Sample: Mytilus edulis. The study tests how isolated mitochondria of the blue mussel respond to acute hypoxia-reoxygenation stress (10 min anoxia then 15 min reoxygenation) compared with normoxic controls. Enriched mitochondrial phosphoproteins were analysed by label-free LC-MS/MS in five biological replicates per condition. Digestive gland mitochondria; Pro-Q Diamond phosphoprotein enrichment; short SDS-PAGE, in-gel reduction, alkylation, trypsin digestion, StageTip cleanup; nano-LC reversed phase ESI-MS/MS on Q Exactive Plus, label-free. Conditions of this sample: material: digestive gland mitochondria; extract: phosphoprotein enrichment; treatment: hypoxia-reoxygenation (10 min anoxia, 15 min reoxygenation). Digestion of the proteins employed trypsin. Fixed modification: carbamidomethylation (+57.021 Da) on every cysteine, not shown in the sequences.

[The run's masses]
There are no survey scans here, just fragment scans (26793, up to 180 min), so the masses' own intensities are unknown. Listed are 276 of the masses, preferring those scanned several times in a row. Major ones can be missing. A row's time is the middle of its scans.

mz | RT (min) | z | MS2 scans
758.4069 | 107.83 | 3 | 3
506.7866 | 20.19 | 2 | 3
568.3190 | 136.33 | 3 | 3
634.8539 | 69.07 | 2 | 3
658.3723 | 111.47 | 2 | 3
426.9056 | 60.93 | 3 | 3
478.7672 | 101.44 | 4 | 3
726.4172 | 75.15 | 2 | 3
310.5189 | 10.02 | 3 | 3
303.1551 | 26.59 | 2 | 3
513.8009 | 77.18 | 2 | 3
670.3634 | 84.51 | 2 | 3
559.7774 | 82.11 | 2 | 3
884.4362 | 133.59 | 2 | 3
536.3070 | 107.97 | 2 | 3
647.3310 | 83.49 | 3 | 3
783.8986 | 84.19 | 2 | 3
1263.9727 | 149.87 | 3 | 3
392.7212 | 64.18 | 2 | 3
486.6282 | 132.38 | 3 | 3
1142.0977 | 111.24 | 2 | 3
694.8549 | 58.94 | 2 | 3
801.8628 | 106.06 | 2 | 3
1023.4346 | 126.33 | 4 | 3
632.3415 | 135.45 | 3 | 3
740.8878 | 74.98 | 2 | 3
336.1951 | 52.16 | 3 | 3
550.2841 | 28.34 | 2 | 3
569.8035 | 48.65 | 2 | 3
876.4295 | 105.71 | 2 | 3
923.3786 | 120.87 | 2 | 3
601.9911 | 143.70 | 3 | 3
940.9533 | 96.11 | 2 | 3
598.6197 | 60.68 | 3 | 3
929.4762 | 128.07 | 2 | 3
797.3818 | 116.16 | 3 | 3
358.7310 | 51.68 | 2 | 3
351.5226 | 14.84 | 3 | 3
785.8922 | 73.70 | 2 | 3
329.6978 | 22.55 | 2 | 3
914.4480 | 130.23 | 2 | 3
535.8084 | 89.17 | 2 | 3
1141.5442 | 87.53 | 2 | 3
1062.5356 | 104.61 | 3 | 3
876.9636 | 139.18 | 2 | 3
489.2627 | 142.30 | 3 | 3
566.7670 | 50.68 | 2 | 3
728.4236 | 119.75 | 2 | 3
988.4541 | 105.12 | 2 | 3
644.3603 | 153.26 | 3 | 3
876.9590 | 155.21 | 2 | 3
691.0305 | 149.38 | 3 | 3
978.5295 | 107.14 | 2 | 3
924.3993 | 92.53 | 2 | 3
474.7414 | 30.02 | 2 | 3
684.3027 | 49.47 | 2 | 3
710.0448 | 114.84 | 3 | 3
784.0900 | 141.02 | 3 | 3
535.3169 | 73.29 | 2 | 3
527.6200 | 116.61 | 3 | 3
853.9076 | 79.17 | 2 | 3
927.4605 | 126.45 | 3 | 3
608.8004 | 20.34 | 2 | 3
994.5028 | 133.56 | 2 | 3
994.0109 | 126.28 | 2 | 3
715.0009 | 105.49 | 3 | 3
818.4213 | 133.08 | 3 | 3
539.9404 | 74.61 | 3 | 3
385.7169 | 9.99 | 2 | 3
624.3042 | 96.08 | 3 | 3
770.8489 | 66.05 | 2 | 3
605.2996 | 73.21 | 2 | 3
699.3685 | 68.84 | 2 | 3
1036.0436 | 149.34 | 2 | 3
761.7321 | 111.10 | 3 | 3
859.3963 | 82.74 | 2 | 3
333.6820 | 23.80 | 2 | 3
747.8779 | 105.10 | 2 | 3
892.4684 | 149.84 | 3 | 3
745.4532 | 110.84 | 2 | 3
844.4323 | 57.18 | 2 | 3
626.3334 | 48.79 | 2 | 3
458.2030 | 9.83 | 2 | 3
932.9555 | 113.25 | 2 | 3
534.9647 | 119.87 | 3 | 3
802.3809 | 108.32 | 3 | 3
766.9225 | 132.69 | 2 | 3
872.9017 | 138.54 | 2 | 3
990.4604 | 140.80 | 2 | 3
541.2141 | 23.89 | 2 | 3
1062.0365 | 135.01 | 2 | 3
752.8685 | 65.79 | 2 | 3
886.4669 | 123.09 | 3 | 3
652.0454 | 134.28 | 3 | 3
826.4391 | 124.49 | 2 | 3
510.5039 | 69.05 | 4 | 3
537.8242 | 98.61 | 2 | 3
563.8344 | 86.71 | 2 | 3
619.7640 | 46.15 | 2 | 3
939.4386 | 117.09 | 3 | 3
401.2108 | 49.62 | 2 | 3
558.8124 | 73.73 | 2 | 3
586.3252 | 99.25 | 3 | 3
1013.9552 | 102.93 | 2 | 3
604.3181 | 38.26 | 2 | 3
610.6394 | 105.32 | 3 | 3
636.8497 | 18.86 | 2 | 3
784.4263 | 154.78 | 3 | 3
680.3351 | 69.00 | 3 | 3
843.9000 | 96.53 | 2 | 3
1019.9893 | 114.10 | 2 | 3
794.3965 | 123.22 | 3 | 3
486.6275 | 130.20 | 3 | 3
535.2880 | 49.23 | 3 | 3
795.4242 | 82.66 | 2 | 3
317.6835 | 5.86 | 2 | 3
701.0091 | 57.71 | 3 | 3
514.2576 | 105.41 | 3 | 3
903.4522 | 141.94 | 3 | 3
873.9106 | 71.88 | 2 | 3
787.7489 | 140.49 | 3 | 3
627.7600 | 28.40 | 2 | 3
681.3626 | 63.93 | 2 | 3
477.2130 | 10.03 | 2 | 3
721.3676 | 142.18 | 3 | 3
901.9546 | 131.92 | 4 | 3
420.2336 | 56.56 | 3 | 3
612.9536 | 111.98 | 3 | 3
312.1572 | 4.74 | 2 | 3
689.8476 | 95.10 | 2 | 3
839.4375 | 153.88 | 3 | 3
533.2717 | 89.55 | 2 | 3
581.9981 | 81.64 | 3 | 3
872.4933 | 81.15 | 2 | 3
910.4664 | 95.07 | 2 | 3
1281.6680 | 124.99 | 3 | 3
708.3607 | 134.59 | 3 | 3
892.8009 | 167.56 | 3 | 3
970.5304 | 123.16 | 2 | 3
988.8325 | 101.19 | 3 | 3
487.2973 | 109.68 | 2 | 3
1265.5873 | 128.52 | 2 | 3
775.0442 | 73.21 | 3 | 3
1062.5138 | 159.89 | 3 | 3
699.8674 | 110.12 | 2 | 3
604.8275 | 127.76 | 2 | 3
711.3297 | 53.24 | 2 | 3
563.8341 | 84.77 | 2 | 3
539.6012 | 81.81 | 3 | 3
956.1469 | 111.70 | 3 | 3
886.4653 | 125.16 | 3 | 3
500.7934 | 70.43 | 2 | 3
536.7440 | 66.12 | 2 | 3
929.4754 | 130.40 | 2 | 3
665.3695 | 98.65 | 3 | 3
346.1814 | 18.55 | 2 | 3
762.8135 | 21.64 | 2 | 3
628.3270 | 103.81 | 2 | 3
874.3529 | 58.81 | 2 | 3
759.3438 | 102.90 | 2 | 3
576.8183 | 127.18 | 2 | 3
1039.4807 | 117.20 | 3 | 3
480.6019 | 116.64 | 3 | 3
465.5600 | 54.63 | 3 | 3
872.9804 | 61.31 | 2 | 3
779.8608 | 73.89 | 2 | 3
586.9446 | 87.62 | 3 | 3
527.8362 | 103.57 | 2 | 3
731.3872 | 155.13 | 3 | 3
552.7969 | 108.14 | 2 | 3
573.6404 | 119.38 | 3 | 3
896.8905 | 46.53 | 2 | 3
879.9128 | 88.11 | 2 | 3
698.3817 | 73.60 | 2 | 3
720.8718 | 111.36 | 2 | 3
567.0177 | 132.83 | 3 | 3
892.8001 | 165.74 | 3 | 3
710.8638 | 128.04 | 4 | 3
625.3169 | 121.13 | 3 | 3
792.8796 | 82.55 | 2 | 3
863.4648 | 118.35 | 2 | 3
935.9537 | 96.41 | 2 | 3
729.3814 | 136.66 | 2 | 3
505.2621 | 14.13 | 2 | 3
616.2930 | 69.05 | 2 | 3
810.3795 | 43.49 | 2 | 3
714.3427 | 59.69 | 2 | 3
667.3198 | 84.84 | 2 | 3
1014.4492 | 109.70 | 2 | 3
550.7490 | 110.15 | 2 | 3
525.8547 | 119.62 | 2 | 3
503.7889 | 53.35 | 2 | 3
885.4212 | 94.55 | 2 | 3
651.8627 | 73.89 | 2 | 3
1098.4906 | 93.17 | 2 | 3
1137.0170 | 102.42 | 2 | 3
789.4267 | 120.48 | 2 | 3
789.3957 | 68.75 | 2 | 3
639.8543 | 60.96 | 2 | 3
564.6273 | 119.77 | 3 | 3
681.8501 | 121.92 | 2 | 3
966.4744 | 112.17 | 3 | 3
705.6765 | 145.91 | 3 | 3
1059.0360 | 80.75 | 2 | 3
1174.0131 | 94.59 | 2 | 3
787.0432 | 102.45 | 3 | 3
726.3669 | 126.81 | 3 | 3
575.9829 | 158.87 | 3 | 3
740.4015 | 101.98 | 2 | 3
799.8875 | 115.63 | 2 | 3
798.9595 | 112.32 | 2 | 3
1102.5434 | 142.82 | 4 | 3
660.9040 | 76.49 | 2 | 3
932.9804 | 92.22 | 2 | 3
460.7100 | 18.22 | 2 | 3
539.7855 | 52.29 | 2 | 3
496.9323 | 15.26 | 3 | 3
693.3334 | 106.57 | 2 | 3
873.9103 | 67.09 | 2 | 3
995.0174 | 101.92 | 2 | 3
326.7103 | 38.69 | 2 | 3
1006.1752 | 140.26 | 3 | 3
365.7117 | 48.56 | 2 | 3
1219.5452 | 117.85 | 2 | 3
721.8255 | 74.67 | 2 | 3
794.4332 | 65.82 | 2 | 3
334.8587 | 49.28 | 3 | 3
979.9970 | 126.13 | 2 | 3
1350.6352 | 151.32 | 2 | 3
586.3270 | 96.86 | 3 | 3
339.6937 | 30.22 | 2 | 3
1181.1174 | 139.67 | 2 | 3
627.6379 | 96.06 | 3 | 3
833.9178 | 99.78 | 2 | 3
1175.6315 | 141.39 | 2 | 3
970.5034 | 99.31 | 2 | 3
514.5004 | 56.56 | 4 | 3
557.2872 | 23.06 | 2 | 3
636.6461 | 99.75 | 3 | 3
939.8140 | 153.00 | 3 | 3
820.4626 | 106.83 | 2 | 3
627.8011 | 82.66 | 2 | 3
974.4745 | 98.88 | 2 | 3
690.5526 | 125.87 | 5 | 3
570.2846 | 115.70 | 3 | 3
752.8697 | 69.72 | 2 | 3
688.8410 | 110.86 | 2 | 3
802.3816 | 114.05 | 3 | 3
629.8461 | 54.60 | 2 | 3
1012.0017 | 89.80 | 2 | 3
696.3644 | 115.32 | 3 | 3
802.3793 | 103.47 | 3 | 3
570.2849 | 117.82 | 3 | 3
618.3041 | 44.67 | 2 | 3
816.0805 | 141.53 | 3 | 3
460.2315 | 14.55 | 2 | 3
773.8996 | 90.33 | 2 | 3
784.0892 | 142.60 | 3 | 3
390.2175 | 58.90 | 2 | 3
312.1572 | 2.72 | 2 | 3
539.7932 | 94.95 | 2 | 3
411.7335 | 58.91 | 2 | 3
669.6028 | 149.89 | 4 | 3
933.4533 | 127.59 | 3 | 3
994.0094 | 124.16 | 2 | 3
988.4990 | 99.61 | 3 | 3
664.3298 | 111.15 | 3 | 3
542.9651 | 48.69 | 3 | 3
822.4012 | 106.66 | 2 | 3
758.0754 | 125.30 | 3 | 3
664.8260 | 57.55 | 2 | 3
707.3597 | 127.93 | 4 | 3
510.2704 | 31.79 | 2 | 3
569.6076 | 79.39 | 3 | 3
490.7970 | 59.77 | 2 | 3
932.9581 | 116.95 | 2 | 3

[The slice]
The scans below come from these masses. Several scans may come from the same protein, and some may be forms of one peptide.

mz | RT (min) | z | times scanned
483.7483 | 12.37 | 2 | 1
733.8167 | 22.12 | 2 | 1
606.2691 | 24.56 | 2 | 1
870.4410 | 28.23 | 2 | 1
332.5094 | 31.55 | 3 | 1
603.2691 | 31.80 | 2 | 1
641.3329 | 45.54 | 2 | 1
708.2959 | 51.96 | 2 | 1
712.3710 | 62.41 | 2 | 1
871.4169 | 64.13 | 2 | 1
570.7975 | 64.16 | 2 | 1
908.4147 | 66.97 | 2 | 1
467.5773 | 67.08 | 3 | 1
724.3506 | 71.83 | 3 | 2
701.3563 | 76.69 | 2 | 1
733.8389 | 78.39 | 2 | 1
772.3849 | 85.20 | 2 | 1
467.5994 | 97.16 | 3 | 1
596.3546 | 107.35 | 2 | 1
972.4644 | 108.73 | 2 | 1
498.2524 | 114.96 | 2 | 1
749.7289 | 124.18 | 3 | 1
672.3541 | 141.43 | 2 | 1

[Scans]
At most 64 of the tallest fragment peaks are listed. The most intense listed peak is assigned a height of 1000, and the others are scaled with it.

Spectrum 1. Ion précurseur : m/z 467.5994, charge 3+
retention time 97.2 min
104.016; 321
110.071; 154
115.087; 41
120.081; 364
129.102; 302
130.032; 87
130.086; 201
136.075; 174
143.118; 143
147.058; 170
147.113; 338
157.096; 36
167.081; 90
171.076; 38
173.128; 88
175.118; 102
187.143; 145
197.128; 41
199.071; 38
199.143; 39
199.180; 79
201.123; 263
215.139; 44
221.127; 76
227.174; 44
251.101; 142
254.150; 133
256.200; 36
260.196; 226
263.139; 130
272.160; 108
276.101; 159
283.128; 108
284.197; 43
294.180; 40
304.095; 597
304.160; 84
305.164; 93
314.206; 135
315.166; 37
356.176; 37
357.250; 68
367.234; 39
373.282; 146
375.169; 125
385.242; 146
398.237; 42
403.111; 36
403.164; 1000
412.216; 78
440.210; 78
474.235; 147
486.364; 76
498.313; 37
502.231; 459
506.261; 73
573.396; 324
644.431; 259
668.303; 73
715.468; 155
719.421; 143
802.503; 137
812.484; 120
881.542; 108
First choice: CE(me)VVPSAASLLIK [very likely, 90%]
From: Large ribosomal subunit protein uL11 (MEDL_23283, A0A8S3RQP1)
Interpreted peaks:
129.102	y1-H2O
130.086	y1-NH3
147.113	y1
173.128	internal SL-CO
187.143	y3²⁺
197.128	internal VP
199.143	internal VV
199.180	internal LL-CO
201.123	internal SL
227.174	internal LL
254.150	internal ASL-H2O
260.196	y2
272.160	internal ASL
276.101	a2
304.095	b2
314.206	y6-NH3²⁺
373.282	y3
375.169	a3
385.242	internal ASLL
403.164	b3
474.235	a4
486.364	y4
502.231	b4
573.396	y5
644.431	y6
668.303	b6-H2O
715.468	y7
802.503	y8
881.542	y9-H2O

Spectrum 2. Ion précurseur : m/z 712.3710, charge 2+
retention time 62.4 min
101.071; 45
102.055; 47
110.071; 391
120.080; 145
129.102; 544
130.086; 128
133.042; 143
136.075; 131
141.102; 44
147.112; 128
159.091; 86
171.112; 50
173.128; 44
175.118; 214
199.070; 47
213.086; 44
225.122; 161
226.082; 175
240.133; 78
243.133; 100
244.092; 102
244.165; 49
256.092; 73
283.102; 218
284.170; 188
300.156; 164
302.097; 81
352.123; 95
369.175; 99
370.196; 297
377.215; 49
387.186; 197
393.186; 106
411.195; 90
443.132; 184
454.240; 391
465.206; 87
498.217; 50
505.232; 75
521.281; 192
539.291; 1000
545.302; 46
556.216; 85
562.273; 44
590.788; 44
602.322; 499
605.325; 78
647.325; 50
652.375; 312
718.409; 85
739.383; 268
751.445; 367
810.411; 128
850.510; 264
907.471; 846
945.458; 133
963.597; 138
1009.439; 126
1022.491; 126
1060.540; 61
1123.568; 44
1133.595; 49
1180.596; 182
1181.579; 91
First choice: ENGCLVVLPGTHK [near certain, 99%]
From: phytanoyl-CoA dioxygenase (MEDL_56476, A0A8S3UQ27)
Interpreted peaks:
102.055	a1
110.071	immonium H
129.102	y1-H2O
130.086	y1-NH3
133.042	immonium C(cam)
147.112	y1
226.082	b2-H2O
244.092	b2
283.102	b3-H2O
284.170	y2
393.186	internal PGTH
443.132	b4-H2O
521.281	y5-H2O
539.291	y5
556.216	b5-H2O
652.375	y6
751.445	y7
850.510	y8
963.597	y9
1022.491	b10-NH3

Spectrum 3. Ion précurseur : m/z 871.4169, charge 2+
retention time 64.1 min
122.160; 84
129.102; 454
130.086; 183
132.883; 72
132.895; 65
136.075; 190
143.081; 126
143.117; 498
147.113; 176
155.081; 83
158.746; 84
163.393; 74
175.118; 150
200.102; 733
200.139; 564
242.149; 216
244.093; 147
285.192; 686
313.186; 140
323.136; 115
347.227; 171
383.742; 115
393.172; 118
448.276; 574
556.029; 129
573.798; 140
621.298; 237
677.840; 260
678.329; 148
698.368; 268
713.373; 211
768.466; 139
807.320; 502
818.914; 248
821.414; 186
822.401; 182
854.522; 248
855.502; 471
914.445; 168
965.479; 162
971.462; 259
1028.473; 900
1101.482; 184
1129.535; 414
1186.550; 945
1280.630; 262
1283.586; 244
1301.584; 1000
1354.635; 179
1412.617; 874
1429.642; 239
First choice: AAGIQDGTGGTDSYTSLK [near certain, 99%]
From: Transporter svop-1,Synaptic vesicle 2-related protein (MEDL_49863, A0A8S3U0P3)
Interpreted peaks:
129.102	y1-H2O
130.086	y1-NH3
136.075	immonium Y
143.081	b2
147.113	y1
200.102	b3
242.149	internal IQ
244.093	internal QD
285.192	a4
313.186	b4
347.227	y3
448.276	y4
698.368	y6
914.445	y8
971.462	y9
1129.535	y11
1186.550	y12
1283.586	y13-H2O
1301.584	y13
1412.617	y14-NH3
1429.642	y14

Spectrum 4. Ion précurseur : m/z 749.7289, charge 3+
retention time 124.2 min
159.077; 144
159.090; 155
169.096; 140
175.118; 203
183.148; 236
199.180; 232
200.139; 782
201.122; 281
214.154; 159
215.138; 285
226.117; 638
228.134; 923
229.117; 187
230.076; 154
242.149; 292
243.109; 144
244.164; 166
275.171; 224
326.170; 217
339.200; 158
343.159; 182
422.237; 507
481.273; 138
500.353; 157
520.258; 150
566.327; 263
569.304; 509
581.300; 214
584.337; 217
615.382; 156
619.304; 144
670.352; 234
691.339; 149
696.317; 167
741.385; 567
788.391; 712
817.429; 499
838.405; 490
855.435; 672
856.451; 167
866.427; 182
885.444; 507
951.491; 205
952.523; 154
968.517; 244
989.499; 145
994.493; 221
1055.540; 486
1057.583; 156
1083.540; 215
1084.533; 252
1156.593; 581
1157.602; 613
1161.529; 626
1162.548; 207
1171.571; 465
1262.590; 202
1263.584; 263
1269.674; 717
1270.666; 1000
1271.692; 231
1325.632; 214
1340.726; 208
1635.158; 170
First choice: QLTLQPQLGNADLNATFFGAK [near certain, 99%]
From: CUL3 (MEDL_20679, A0A8S3RAM4)
Interpreted peaks:
200.139	y2-H2O
201.122	y2-NH3
214.154	a2
242.149	b2
243.109	internal GNA
275.171	y3
326.170	b3-NH3
339.200	internal LQP
343.159	internal DLN
422.237	y4
566.327	b5-H2O
569.304	y5
581.300	internal PQLGNA
584.337	b5
670.352	y6
741.385	y7
838.405	y8-NH3
855.435	y8
951.491	y9-NH3
968.517	y9
1083.540	y10
1325.632	y13

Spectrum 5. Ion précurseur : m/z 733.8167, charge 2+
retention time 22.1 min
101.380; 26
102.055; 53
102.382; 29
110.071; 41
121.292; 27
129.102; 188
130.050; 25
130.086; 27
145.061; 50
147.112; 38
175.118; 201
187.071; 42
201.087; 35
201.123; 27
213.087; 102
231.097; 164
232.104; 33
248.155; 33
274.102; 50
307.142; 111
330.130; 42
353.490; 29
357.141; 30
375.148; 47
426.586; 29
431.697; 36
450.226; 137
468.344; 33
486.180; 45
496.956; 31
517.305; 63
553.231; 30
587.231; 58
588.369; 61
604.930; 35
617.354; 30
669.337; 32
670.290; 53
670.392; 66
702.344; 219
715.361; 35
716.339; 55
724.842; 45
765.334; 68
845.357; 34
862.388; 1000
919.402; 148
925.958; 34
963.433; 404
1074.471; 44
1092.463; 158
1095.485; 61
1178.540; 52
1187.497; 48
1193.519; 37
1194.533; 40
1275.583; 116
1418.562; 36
First choice: SGETETPAEDTSSR [near certain, 99%]
From: Uncharacterized protein (MEDL_13136, A0A8S3QTW6)
Interpreted peaks:
102.055	immonium E
145.061	b2
175.118	y1
187.071	internal GE
201.087	internal AE
213.087	internal ET-H2O
231.097	internal ET
274.102	b3
357.141	b4-H2O
375.148	b4
431.697	y8²⁺
450.226	y4
486.180	b5-H2O
587.231	b6-H2O
765.334	y7
845.357	y8-NH3
862.388	y8
963.433	y9
1074.471	y10-H2O
1092.463	y10
1193.519	y11

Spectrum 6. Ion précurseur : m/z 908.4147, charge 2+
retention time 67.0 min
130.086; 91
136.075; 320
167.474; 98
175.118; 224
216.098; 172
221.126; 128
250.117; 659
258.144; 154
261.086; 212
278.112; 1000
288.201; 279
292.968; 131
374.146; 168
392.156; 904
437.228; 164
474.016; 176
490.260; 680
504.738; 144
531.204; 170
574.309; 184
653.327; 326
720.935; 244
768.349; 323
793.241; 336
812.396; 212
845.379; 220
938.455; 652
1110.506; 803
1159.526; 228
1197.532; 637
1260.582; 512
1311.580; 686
First choice: NYNLNSGDGIDYSQQK [near certain, 99%]
From: Parkin coregulated gene protein homolog,Parkin coregulated gene protein (MEDL_26191, A0A8S3RZQ4)
Interpreted peaks:
130.086	y1-NH3
136.075	immonium Y
216.098	internal SQ
250.117	a2
258.144	y2-NH3
261.086	b2-NH3
278.112	b2
374.146	b3-H2O
392.156	b3
490.260	y4
653.327	y5
768.349	y6
938.455	y8
1110.506	y10
1197.532	y11
1311.580	y12

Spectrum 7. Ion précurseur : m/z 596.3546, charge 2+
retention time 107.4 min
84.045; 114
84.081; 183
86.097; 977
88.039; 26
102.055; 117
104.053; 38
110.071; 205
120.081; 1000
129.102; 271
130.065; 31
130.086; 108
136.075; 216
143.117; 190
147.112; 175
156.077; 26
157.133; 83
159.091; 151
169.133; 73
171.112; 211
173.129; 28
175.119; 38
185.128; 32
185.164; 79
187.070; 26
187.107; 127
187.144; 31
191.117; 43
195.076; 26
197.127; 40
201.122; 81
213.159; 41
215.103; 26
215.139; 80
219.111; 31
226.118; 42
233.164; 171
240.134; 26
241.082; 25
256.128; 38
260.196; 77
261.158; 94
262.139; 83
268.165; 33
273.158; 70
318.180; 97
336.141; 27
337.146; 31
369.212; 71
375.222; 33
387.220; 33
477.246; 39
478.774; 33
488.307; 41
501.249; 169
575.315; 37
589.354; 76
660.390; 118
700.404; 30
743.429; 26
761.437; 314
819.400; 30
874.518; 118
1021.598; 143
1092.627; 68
First choice: no peptide assigned

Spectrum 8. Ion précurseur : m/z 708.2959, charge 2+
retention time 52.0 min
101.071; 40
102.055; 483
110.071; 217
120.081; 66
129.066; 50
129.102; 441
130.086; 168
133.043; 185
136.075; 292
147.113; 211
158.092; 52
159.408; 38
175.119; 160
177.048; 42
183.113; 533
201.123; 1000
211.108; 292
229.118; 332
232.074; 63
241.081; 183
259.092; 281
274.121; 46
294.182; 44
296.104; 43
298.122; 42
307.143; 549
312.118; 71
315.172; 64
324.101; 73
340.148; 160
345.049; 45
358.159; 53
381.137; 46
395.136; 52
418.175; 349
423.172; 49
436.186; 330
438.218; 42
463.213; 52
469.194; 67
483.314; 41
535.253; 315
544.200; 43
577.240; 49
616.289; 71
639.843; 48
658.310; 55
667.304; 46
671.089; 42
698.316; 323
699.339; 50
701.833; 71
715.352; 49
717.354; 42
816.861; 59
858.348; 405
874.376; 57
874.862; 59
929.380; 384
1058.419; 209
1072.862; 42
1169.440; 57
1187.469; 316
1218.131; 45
First choice: EVEEACYVECK [near certain, 99%]
From: Transporter svop-1,Synaptic vesicle 2-related protein (MEDL_49863, A0A8S3U0P3)
Interpreted peaks:
102.055	a1
129.102	y1-H2O
130.086	y1-NH3
133.043	immonium C(cam)
136.075	immonium Y
147.113	y1
201.123	a2
211.108	b2-H2O
229.118	b2
232.074	internal AC
241.081	internal EE-H2O
259.092	internal EE
296.104	internal CY-CO
307.143	y2
324.101	internal CY
340.148	b3-H2O
358.159	b3
395.136	internal ACY
418.175	y3-H2O
423.172	internal CYV
436.186	y3
469.194	b4-H2O
535.253	y4
698.316	y5
858.348	y6
929.380	y7
1058.419	y8
1187.469	y9

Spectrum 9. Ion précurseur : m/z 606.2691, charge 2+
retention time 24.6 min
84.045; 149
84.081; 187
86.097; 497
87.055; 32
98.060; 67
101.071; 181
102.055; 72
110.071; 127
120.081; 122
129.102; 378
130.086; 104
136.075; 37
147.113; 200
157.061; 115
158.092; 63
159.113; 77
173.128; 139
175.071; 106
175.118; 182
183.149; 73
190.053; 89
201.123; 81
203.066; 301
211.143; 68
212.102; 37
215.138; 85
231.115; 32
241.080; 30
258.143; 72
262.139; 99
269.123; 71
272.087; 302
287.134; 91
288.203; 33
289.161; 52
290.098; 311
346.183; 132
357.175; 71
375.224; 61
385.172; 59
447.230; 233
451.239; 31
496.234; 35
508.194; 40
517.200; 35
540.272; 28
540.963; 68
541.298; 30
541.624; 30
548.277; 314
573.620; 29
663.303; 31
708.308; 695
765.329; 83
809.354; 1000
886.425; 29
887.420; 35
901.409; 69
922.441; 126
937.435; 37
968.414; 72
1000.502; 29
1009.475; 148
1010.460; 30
First choice: SDSLTCTTGGGR [near certain, 99%]
From: Immunoglobulin subtype domain-containing protein (MEDL_15729, A0A8S3QXD6)
Interpreted peaks:
86.097	immonium L/I
158.092	y1-NH3
173.128	internal SL-CO
175.071	a2
175.118	y1
201.123	internal SL
203.066	b2
215.138	internal LT
272.087	b3-H2O
289.161	y3
290.098	b3
346.183	y4
385.172	b4-H2O
447.230	y5
496.234	y10-H2O²⁺
548.277	y6
708.308	y7
809.354	y8
922.441	y9
1009.475	y10

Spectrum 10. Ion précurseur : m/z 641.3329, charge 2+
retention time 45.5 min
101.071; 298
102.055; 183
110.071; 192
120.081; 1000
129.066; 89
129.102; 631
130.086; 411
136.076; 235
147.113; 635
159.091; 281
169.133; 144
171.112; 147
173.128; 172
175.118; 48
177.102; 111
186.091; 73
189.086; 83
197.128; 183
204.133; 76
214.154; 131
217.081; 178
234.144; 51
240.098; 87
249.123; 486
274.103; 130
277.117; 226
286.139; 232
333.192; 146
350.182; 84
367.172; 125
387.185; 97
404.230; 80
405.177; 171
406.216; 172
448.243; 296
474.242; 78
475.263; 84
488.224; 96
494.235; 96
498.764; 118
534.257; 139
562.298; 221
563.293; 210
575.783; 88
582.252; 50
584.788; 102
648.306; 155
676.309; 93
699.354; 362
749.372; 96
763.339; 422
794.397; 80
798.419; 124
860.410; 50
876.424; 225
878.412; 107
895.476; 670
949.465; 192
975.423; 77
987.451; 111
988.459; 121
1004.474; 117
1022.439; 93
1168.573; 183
First choice: IGDTPVHSAAWK [near certain, 99%]
From: Osteoclast-stimulating factor 1 (MEDL_43218, A0A8S3TJ56)
Interpreted peaks:
110.071	immonium H
129.102	y1-H2O
130.086	y1-NH3
147.113	y1
159.091	immonium W
171.112	b2
274.103	internal GDT
286.139	b3
333.192	y2
350.182	y6²⁺
367.172	internal HSAA
387.185	b4
404.230	y3
448.243	y8²⁺
475.263	y4
498.764	y9²⁺
562.298	y5
563.293	internal PVHSAA
575.783	y11-H2O²⁺
584.788	y11²⁺
699.354	y6
798.419	y7
895.476	y8
949.465	b10
1168.573	y11

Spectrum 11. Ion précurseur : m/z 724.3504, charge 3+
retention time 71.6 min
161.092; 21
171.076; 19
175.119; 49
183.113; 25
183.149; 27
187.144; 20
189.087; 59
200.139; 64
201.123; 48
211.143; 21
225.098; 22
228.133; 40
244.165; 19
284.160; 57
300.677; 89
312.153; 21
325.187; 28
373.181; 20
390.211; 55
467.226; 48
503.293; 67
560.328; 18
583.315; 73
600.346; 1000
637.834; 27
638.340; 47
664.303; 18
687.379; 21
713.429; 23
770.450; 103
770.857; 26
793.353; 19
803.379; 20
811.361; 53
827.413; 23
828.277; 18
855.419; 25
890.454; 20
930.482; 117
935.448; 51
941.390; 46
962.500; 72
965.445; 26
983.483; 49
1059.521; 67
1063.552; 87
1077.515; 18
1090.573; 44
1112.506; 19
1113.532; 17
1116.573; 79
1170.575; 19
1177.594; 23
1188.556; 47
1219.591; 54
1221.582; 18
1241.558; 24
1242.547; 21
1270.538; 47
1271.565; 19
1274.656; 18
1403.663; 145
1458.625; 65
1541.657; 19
First choice: STLSEIHSQEECGIPLNTR [near certain, 99%]
From: Eukaryotic translation initiation factor 4E type 3-A,Eukaryotic translation initiation factor 4E type 3,Eukaryotic translation initiation factor 4E type 3-B (MEDL_7321, A0A8S3Q9E3)
Interpreted peaks:
161.092	a2
171.076	b2-H2O
175.119	y1
183.113	internal LS-H2O
183.149	internal IP-CO
189.087	b2
200.139	internal LN-CO
201.123	internal LS
211.143	internal IP
225.098	internal HS
228.133	internal LN
284.160	b3-H2O
300.677	y5²⁺
325.187	internal PLN
373.181	y3-NH3
390.211	y3
467.226	internal SEIH
503.293	y4
583.315	y5-NH3
600.346	y5
713.429	y6
770.450	y7
770.857	y13²⁺
827.413	y14²⁺
855.419	b8
930.482	y8
935.448	y16²⁺
983.483	b9
1059.521	y9
1112.506	b10
1170.575	y10-H2O
1188.556	y10
1241.558	b11
1403.663	y12
1458.625	b13

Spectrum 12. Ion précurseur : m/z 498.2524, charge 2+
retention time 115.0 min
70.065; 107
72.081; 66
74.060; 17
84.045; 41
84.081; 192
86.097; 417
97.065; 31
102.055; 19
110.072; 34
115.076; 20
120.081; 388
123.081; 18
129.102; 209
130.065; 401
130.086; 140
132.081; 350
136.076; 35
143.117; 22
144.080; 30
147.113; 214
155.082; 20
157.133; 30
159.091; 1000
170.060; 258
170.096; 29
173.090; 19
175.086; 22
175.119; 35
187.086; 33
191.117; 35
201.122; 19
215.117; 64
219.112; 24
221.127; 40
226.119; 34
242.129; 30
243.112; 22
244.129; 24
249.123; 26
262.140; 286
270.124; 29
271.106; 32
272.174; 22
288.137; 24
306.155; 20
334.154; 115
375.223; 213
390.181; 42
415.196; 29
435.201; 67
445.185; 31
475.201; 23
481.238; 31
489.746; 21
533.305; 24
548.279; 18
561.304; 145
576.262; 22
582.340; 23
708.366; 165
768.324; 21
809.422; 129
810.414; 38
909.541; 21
First choice: WTFWLDK [near certain, 99%]
From: Eukaryotic translation initiation factor 4E type 3-A,Eukaryotic translation initiation factor 4E type 3,Eukaryotic translation initiation factor 4E type 3-B (MEDL_7321, A0A8S3Q9E3)
Interpreted peaks:
74.060	immonium T
84.081	immonium K-NH3
86.097	immonium L/I
120.081	immonium F
129.102	y1-H2O
130.086	y1-NH3
147.113	y1
159.091	immonium W
221.127	internal TF-CO
244.129	y2-H2O
249.123	internal TF
262.140	y2
270.124	b2-H2O
288.137	b2
334.154	internal FW
375.223	y3
415.196	internal WLD
435.201	b3
489.746	precursor-NH3²⁺
561.304	y4
708.366	y5
809.422	y6

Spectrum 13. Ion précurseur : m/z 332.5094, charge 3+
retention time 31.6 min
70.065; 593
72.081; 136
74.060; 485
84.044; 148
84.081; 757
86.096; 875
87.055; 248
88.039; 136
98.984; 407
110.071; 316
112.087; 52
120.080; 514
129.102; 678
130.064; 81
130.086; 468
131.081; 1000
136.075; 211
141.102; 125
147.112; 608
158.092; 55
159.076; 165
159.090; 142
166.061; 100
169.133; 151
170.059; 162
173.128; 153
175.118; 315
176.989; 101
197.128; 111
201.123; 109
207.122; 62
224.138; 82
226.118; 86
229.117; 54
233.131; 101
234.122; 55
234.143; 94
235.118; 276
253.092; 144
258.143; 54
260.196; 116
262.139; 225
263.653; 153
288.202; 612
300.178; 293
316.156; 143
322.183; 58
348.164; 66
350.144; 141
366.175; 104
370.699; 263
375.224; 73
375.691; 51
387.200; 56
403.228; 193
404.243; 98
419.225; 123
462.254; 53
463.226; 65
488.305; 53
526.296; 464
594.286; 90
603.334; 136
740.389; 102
First choice: SAPHDLIDK [near certain, 99%]
From: Large ribosomal subunit protein uL11 (MEDL_23283, A0A8S3RQP1)
Interpreted peaks:
70.065	immonium P
74.060	y1²⁺
84.081	immonium K-NH3
86.096	immonium L/I
88.039	immonium D
110.071	immonium H
129.102	y1-H2O
130.086	y1-NH3
131.081	a2
147.112	y1
159.076	b2
262.139	y2
350.144	internal PHD
366.175	internal HDL
370.699	y6²⁺
375.224	y3
419.225	y7²⁺
463.226	internal PHDL
488.305	y4
603.334	y5
740.389	y6

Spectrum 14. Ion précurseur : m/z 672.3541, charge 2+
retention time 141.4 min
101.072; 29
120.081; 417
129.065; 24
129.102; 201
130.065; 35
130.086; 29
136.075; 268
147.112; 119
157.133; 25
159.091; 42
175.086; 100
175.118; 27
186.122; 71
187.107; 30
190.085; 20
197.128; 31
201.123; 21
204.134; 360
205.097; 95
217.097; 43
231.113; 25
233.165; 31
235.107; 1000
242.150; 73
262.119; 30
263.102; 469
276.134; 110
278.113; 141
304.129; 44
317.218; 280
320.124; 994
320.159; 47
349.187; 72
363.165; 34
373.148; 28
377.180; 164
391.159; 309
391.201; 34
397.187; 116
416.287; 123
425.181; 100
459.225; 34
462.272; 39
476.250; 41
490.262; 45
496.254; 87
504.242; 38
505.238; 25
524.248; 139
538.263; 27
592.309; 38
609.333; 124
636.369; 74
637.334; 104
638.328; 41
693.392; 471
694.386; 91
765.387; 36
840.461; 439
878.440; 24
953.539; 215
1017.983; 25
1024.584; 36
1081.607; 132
First choice: DFGALFGGYVIGK [near certain, 99%]
From: OCIA domain-containing protein (MEDL_19225, A0A8S3R6L1)
Interpreted peaks:
101.072	internal GA-CO
120.081	immonium F
129.065	internal GA
129.102	y1-H2O
130.086	y1-NH3
136.075	immonium Y
147.112	y1
186.122	y2-H2O
187.107	y2-NH3
204.134	y2
205.097	internal FG
235.107	a2
242.150	internal GAL
262.119	internal FGG
263.102	b2
276.134	internal FGA
278.113	internal GGY
317.218	y3
320.124	b3
320.159	internal GYV
363.165	a4
373.148	b4-H2O
377.180	internal GGYV
391.159	b4
416.287	y4
425.181	internal FGGY
476.250	a5
504.242	b5
636.369	y6
693.392	y7
840.461	y8
953.539	y9
1024.584	y10
1081.607	y11

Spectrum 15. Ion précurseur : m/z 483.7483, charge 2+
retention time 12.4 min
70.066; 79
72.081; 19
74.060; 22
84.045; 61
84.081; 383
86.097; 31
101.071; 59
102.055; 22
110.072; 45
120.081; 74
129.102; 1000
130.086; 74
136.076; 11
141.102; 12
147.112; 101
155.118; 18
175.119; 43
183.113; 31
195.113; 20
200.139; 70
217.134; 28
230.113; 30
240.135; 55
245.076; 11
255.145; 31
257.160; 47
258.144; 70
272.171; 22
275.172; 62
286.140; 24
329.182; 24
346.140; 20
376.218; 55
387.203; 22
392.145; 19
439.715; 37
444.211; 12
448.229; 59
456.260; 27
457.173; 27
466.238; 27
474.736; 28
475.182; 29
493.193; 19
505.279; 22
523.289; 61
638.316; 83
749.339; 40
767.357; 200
First choice: AKEDFTQK [near certain, 99%]
From: cAMP-dependent protein kinase (MEDL_6156, A0A8S3Q8I4)
Interpreted peaks:
74.060	immonium T
84.045	immonium E-H2O
84.081	immonium K-NH3
101.071	immonium Q
102.055	immonium E
120.081	immonium F
129.102	y1-H2O
130.086	y1-NH3
147.112	y1
183.113	b2-NH3
200.139	b2
257.160	y2-H2O
258.144	y2-NH3
275.172	y2
329.182	b3
376.218	y3
392.145	internal EDF
439.715	y7-NH3²⁺
444.211	b4
448.229	y7²⁺
493.193	internal EDFT
505.279	y4-H2O
523.289	y4
638.316	y5
749.339	y6-H2O
767.357	y6

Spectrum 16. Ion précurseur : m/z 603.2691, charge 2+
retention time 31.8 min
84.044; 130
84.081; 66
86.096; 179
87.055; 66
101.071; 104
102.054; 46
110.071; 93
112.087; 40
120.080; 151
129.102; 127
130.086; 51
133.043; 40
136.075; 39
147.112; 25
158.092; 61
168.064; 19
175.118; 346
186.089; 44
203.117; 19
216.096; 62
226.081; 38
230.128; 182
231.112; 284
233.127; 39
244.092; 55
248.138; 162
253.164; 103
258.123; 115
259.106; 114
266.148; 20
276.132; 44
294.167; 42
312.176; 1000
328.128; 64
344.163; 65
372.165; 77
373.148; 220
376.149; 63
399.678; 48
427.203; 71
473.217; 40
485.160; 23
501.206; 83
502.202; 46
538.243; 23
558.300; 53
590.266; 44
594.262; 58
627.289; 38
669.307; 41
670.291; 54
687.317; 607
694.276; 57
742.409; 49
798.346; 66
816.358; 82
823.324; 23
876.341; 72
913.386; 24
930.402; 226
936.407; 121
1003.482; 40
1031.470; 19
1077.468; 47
First choice: QFNEPYDHR [near certain, 99%]
From: OCIA domain-containing protein (MEDL_19225, A0A8S3R6L1)
Interpreted peaks:
84.044	immonium E-H2O
87.055	immonium N
101.071	a1
102.054	immonium E
110.071	immonium H
112.087	immonium R-NH3
120.080	immonium F
136.075	immonium Y
158.092	y1-NH3
175.118	y1
216.096	internal NE-CO
226.081	internal NE-H2O
244.092	internal NE
248.138	a2
258.123	b2-H2O
259.106	b2-NH3
276.132	b2
294.167	y2-H2O
312.176	y2
344.163	y5²⁺
372.165	b3-H2O
373.148	b3-NH3
376.149	internal PYD
399.678	y6-H2O²⁺
427.203	y3
501.206	b4-H2O
590.266	y4
594.262	precursor-H2O²⁺
669.307	y5-H2O
670.291	y5-NH3
687.317	y5
798.346	y6-H2O
816.358	y6
876.341	b7-H2O
930.402	y7
1077.468	y8

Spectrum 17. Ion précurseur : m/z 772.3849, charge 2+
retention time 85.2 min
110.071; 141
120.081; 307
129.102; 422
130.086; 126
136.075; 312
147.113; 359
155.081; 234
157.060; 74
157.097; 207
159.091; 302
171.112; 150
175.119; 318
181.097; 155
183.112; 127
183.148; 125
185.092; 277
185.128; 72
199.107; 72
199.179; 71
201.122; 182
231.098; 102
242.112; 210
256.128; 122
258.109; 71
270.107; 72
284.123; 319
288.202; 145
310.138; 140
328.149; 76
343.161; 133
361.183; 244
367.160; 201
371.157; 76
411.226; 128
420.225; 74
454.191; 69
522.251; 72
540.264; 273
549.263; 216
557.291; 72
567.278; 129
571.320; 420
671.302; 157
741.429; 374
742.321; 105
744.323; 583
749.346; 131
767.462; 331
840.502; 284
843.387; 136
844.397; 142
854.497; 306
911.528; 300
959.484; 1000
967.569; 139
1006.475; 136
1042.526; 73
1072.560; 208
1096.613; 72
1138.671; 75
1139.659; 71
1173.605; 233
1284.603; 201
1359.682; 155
First choice: SPGETLPIAEEMAAK [near certain, 99%]
From: Large ribosomal subunit protein mL44 (MEDL_56896, A0A8S3UUI2)
Interpreted peaks:
129.102	y1-H2O
130.086	y1-NH3
147.113	y1
157.097	a2
185.092	b2
201.122	y2-NH3
242.112	b3
284.123	internal PGE
343.161	a4
371.157	b4
420.225	y4
454.191	b5-H2O
540.264	internal PIAEE
549.263	y5
567.278	b6-H2O
671.302	internal PIAEEM
749.346	y7
959.484	y9
1072.560	y10
1173.605	y11
1359.682	y13

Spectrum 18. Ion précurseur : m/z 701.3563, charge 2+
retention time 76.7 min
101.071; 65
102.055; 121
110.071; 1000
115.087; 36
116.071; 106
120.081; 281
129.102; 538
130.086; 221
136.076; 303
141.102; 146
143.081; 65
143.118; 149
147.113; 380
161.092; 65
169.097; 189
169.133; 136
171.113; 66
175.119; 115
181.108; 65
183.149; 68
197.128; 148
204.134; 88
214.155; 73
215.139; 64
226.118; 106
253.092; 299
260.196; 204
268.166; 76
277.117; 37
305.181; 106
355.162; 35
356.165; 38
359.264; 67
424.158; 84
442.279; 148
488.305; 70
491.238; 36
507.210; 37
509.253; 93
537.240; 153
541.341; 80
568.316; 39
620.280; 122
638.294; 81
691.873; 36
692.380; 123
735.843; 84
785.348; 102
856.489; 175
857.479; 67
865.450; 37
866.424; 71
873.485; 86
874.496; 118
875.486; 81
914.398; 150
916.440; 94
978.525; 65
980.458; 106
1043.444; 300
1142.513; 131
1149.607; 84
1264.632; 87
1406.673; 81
First choice: HN(deam)GNITFEEVIK [near certain, 99%]
From: Large ribosomal subunit protein uL11 (MEDL_23283, A0A8S3RQP1)
Interpreted peaks:
102.055	immonium E
110.071	immonium H
120.081	immonium F
129.102	y1-H2O
130.086	y1-NH3
147.113	y1
197.128	internal IT-H2O
215.139	internal IT
253.092	b2
260.196	y2
277.117	internal FE
359.264	y3
424.158	b4
488.305	y4
507.210	internal TFEE
537.240	b5
620.280	b6-H2O
638.294	b6
785.348	b7
865.450	y7
914.398	b8
1043.444	b9
1142.513	b10
1149.607	y10
1264.632	y11

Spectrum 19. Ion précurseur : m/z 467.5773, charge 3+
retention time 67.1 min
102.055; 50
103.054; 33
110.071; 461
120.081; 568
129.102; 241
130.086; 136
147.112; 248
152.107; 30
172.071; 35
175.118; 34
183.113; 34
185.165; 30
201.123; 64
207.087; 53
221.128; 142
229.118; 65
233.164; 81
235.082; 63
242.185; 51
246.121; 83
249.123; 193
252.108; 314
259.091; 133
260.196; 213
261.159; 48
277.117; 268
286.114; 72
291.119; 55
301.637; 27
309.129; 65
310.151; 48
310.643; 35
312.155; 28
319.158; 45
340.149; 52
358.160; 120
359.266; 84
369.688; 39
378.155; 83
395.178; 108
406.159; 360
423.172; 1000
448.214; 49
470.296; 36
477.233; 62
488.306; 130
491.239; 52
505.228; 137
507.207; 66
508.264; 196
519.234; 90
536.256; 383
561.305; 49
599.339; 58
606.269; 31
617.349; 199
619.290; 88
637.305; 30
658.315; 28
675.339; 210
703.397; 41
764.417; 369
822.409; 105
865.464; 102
Against scan 18, the neutral mass is about 0.99 Da lighter. Shared peaks include scan 18's y1, y2, y3, y4 and y7. Moved by the same mass: scan 18's b2 to 252.108, b4 to 423.172, b5 to 536.256, b6 to 637.305.
First choice: HNGNITFEEVIK [near certain, 99%]
From: Large ribosomal subunit protein uL11 (MEDL_23283, A0A8S3RQP1)
Interpreted peaks:
102.055	immonium E
110.071	immonium H
120.081	immonium F
129.102	y1-H2O
130.086	y1-NH3
147.112	y1
172.071	internal NG
201.123	internal EV-CO
221.128	internal TF-CO
229.118	internal EV
235.082	b2-NH3
242.185	y2-H2O
249.123	internal TF
252.108	b2
259.091	internal EE
260.196	y2
277.117	internal FE
286.114	internal NGN
291.119	b3-H2O
309.129	b3
310.151	b6-H2O²⁺
310.643	b6-NH3²⁺
319.158	b6²⁺
340.149	internal EEV-H2O
358.160	internal EEV
359.266	y3
395.178	a4
406.159	internal FEE
423.172	b4
470.296	y4-H2O
488.306	y4
505.228	internal FEEV
507.207	internal TFEE
508.264	a5
519.234	b5-NH3
536.256	b5
599.339	y5-H2O
617.349	y5
619.290	b6-H2O
637.305	b6
764.417	y6
865.464	y7

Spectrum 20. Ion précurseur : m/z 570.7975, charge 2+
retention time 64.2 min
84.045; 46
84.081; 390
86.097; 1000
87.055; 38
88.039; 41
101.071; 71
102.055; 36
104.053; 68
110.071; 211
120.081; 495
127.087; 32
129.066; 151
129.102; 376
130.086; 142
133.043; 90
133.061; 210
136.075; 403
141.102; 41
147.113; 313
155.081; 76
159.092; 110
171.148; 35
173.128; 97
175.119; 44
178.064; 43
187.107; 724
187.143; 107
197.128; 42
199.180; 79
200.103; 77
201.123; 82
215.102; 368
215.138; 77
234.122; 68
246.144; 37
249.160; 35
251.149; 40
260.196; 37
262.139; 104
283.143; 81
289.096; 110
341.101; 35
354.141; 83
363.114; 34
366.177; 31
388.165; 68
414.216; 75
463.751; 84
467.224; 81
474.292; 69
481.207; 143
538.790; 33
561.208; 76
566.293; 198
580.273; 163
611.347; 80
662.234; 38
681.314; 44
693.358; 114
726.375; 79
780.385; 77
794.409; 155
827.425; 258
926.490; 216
First choice: DVVTDHLVDK [near certain, 99%]
From: CUL3 (MEDL_20679, A0A8S3RAM4)
Interpreted peaks:
84.081	immonium K-NH3
86.097	immonium L/I
88.039	a1
110.071	immonium H
129.102	y1-H2O
130.086	y1-NH3
147.113	y1
173.128	internal VT-CO
187.107	a2
201.123	internal VT
215.102	b2
251.149	internal HL
262.139	y2
354.141	internal TDH
366.177	internal DHL
414.216	y7²⁺
463.751	y8²⁺
467.224	internal TDHL
474.292	y4
611.347	y5
726.375	y6
780.385	b7
827.425	y7
926.490	y8

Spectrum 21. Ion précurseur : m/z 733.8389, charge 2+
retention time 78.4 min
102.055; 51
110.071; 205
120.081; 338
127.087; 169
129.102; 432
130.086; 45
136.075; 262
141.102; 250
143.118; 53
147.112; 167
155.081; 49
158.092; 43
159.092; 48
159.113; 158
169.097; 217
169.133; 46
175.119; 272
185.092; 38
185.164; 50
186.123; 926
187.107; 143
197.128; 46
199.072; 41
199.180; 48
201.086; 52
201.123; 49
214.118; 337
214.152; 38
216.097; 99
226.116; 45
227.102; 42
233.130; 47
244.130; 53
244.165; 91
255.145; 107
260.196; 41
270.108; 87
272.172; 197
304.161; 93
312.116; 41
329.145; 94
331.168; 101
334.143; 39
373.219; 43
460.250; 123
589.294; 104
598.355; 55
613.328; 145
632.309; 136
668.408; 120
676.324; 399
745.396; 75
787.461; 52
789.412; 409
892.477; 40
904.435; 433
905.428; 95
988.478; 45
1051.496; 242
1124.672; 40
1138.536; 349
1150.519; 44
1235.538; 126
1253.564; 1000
First choice: NVDSFDLSESTPR [near certain, 99%]
From: Uncharacterized protein (MEDL_36037, A0A8S3SQ16)
Interpreted peaks:
102.055	immonium E
120.081	immonium F
158.092	y1-NH3
175.119	y1
186.123	a2
201.123	internal LS
214.118	b2
255.145	y2-NH3
272.172	y2
312.116	b3-NH3
329.145	b3
373.219	y3
460.250	y4
589.294	y5
676.324	y6
789.412	y7
904.435	y8
1051.496	y9
1138.536	y10
1253.564	y11

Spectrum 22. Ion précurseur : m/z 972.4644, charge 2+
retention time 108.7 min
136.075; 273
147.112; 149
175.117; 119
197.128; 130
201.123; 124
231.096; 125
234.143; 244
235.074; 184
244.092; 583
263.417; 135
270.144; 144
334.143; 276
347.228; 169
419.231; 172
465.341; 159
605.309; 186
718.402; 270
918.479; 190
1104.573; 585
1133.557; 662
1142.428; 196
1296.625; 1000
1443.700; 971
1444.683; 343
First choice: GSDQLFYTNAEEELISK [near certain, 99%]
From: Protein BCCIP homolog (MEDL_24754, A0A8S3RWG5)
Interpreted peaks:
136.075	immonium Y
147.112	y1
201.123	internal IS
234.143	y2
244.092	internal DQ
347.228	y3
718.402	y6
918.479	y8
1133.557	y10
1296.625	y11
1443.700	y12

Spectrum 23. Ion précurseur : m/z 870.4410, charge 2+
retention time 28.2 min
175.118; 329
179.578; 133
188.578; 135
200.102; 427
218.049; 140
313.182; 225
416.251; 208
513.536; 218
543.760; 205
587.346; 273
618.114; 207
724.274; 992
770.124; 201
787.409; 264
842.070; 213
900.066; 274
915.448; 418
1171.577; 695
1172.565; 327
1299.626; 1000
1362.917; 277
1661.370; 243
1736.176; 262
First choice: AQLQQQQQNQEQIR [near certain, 99%]
From: cAMP-dependent protein kinase (MEDL_6156, A0A8S3Q8I4)
Interpreted peaks:
175.118	y1
200.102	b2
313.182	b3
787.409	y6
915.448	y7
1171.577	y9
1299.626	y10

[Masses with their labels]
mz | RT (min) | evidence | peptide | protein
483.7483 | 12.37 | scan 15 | AKEDFTQK | cAMP-dependent protein kinase (A0A8S3Q8I4)
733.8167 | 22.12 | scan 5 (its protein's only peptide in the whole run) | SGETETPAEDTSSR | Uncharacterized protein (A0A8S3QTW6) (rests on one peptide)
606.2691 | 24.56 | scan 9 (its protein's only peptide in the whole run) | SDSLTCTTGGGR | Immunoglobulin subtype domain-containing protein (A0A8S3QXD6) (rests on one peptide)
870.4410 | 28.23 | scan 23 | AQLQQQQQNQEQIR | cAMP-dependent protein kinase (A0A8S3Q8I4)
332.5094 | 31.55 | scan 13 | SAPHDLIDK | Large ribosomal subunit protein uL11 (A0A8S3RQP1)
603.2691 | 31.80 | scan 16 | QFNEPYDHR | OCIA domain-containing protein (A0A8S3R6L1)
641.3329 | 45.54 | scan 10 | IGDTPVHSAAWK | Osteoclast-stimulating factor 1 (A0A8S3TJ56)
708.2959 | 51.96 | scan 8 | EVEEACYVECK | Transporter svop-1,Synaptic vesicle 2-related protein (A0A8S3U0P3)
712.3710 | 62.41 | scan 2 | ENGCLVVLPGTHK | phytanoyl-CoA dioxygenase (A0A8S3UQ27)
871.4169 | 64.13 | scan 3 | AAGIQDGTGGTDSYTSLK | Transporter svop-1,Synaptic vesicle 2-related protein (A0A8S3U0P3)
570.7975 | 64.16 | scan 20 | DVVTDHLVDK | CUL3 (A0A8S3RAM4)
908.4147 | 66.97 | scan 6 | NYNLNSGDGIDYSQQK | Parkin coregulated gene protein homolog,Parkin coregulated gene protein (A0A8S3RZQ4)
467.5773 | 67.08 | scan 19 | HNGNITFEEVIK | Large ribosomal subunit protein uL11 (A0A8S3RQP1)
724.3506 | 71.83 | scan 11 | STLSEIHSQEECGIPLNTR | Eukaryotic translation initiation factor 4E type 3-A,Eukaryotic translation initiation factor 4E type 3,Eukaryotic translation initiation factor 4E type 3-B (A0A8S3Q9E3)
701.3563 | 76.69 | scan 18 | HN(deam)GNITFEEVIK | Large ribosomal subunit protein uL11 (A0A8S3RQP1)
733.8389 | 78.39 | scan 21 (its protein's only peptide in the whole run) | NVDSFDLSESTPR | Uncharacterized protein (A0A8S3SQ16) (rests on one peptide)
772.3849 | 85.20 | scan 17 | SPGETLPIAEEMAAK | Large ribosomal subunit protein mL44 (A0A8S3UUI2)
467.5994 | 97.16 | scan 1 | CE(me)VVPSAASLLIK | Large ribosomal subunit protein uL11 (A0A8S3RQP1)
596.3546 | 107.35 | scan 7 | unlabelled | -
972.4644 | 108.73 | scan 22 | GSDQLFYTNAEEELISK | Protein BCCIP homolog (A0A8S3RWG5)
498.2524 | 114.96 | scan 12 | WTFWLDK | Eukaryotic translation initiation factor 4E type 3-A,Eukaryotic translation initiation factor 4E type 3,Eukaryotic translation initiation factor 4E type 3-B (A0A8S3Q9E3)
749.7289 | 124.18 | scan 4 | QLTLQPQLGNADLNATFFGAK | CUL3 (A0A8S3RAM4)
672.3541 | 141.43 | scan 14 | DFGALFGGYVIGK | OCIA domain-containing protein (A0A8S3R6L1)

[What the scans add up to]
- Scans 1, 13, 18 and 19: 3 peptides of Large ribosomal subunit protein uL11 (MEDL_23283, A0A8S3RQP1). These scans cover residues 71-83, 100-111 and 146-154 of its 165 residues.
- Scans 3 and 8: 2 peptides of Transporter svop-1,Synaptic vesicle 2-related protein (MEDL_49863, A0A8S3U0P3). These scans cover residues 35-52 and 363-373 of its 535 residues.
- Scans 4 and 20: 2 peptides of CUL3 (MEDL_20679, A0A8S3RAM4). These scans cover residues 75-84 and 540-560 of its 765 residues.
- Scans 11 and 12: 2 peptides of Eukaryotic translation initiation factor 4E type 3-A,Eukaryotic translation initiation factor 4E type 3,Eukaryotic translation initiation factor 4E type 3-B (MEDL_7321, A0A8S3Q9E3). These scans cover residues 11-36 of its 156 residues.
- Scans 14 and 16: 2 peptides of OCIA domain-containing protein (MEDL_19225, A0A8S3R6L1). These scans cover residues 19-27 and 98-110 of its 290 residues.
- Scans 15 and 23: 2 peptides of cAMP-dependent protein kinase (MEDL_6156, A0A8S3Q8I4). These scans cover residues 16-29 and 87-94 of its 415 residues.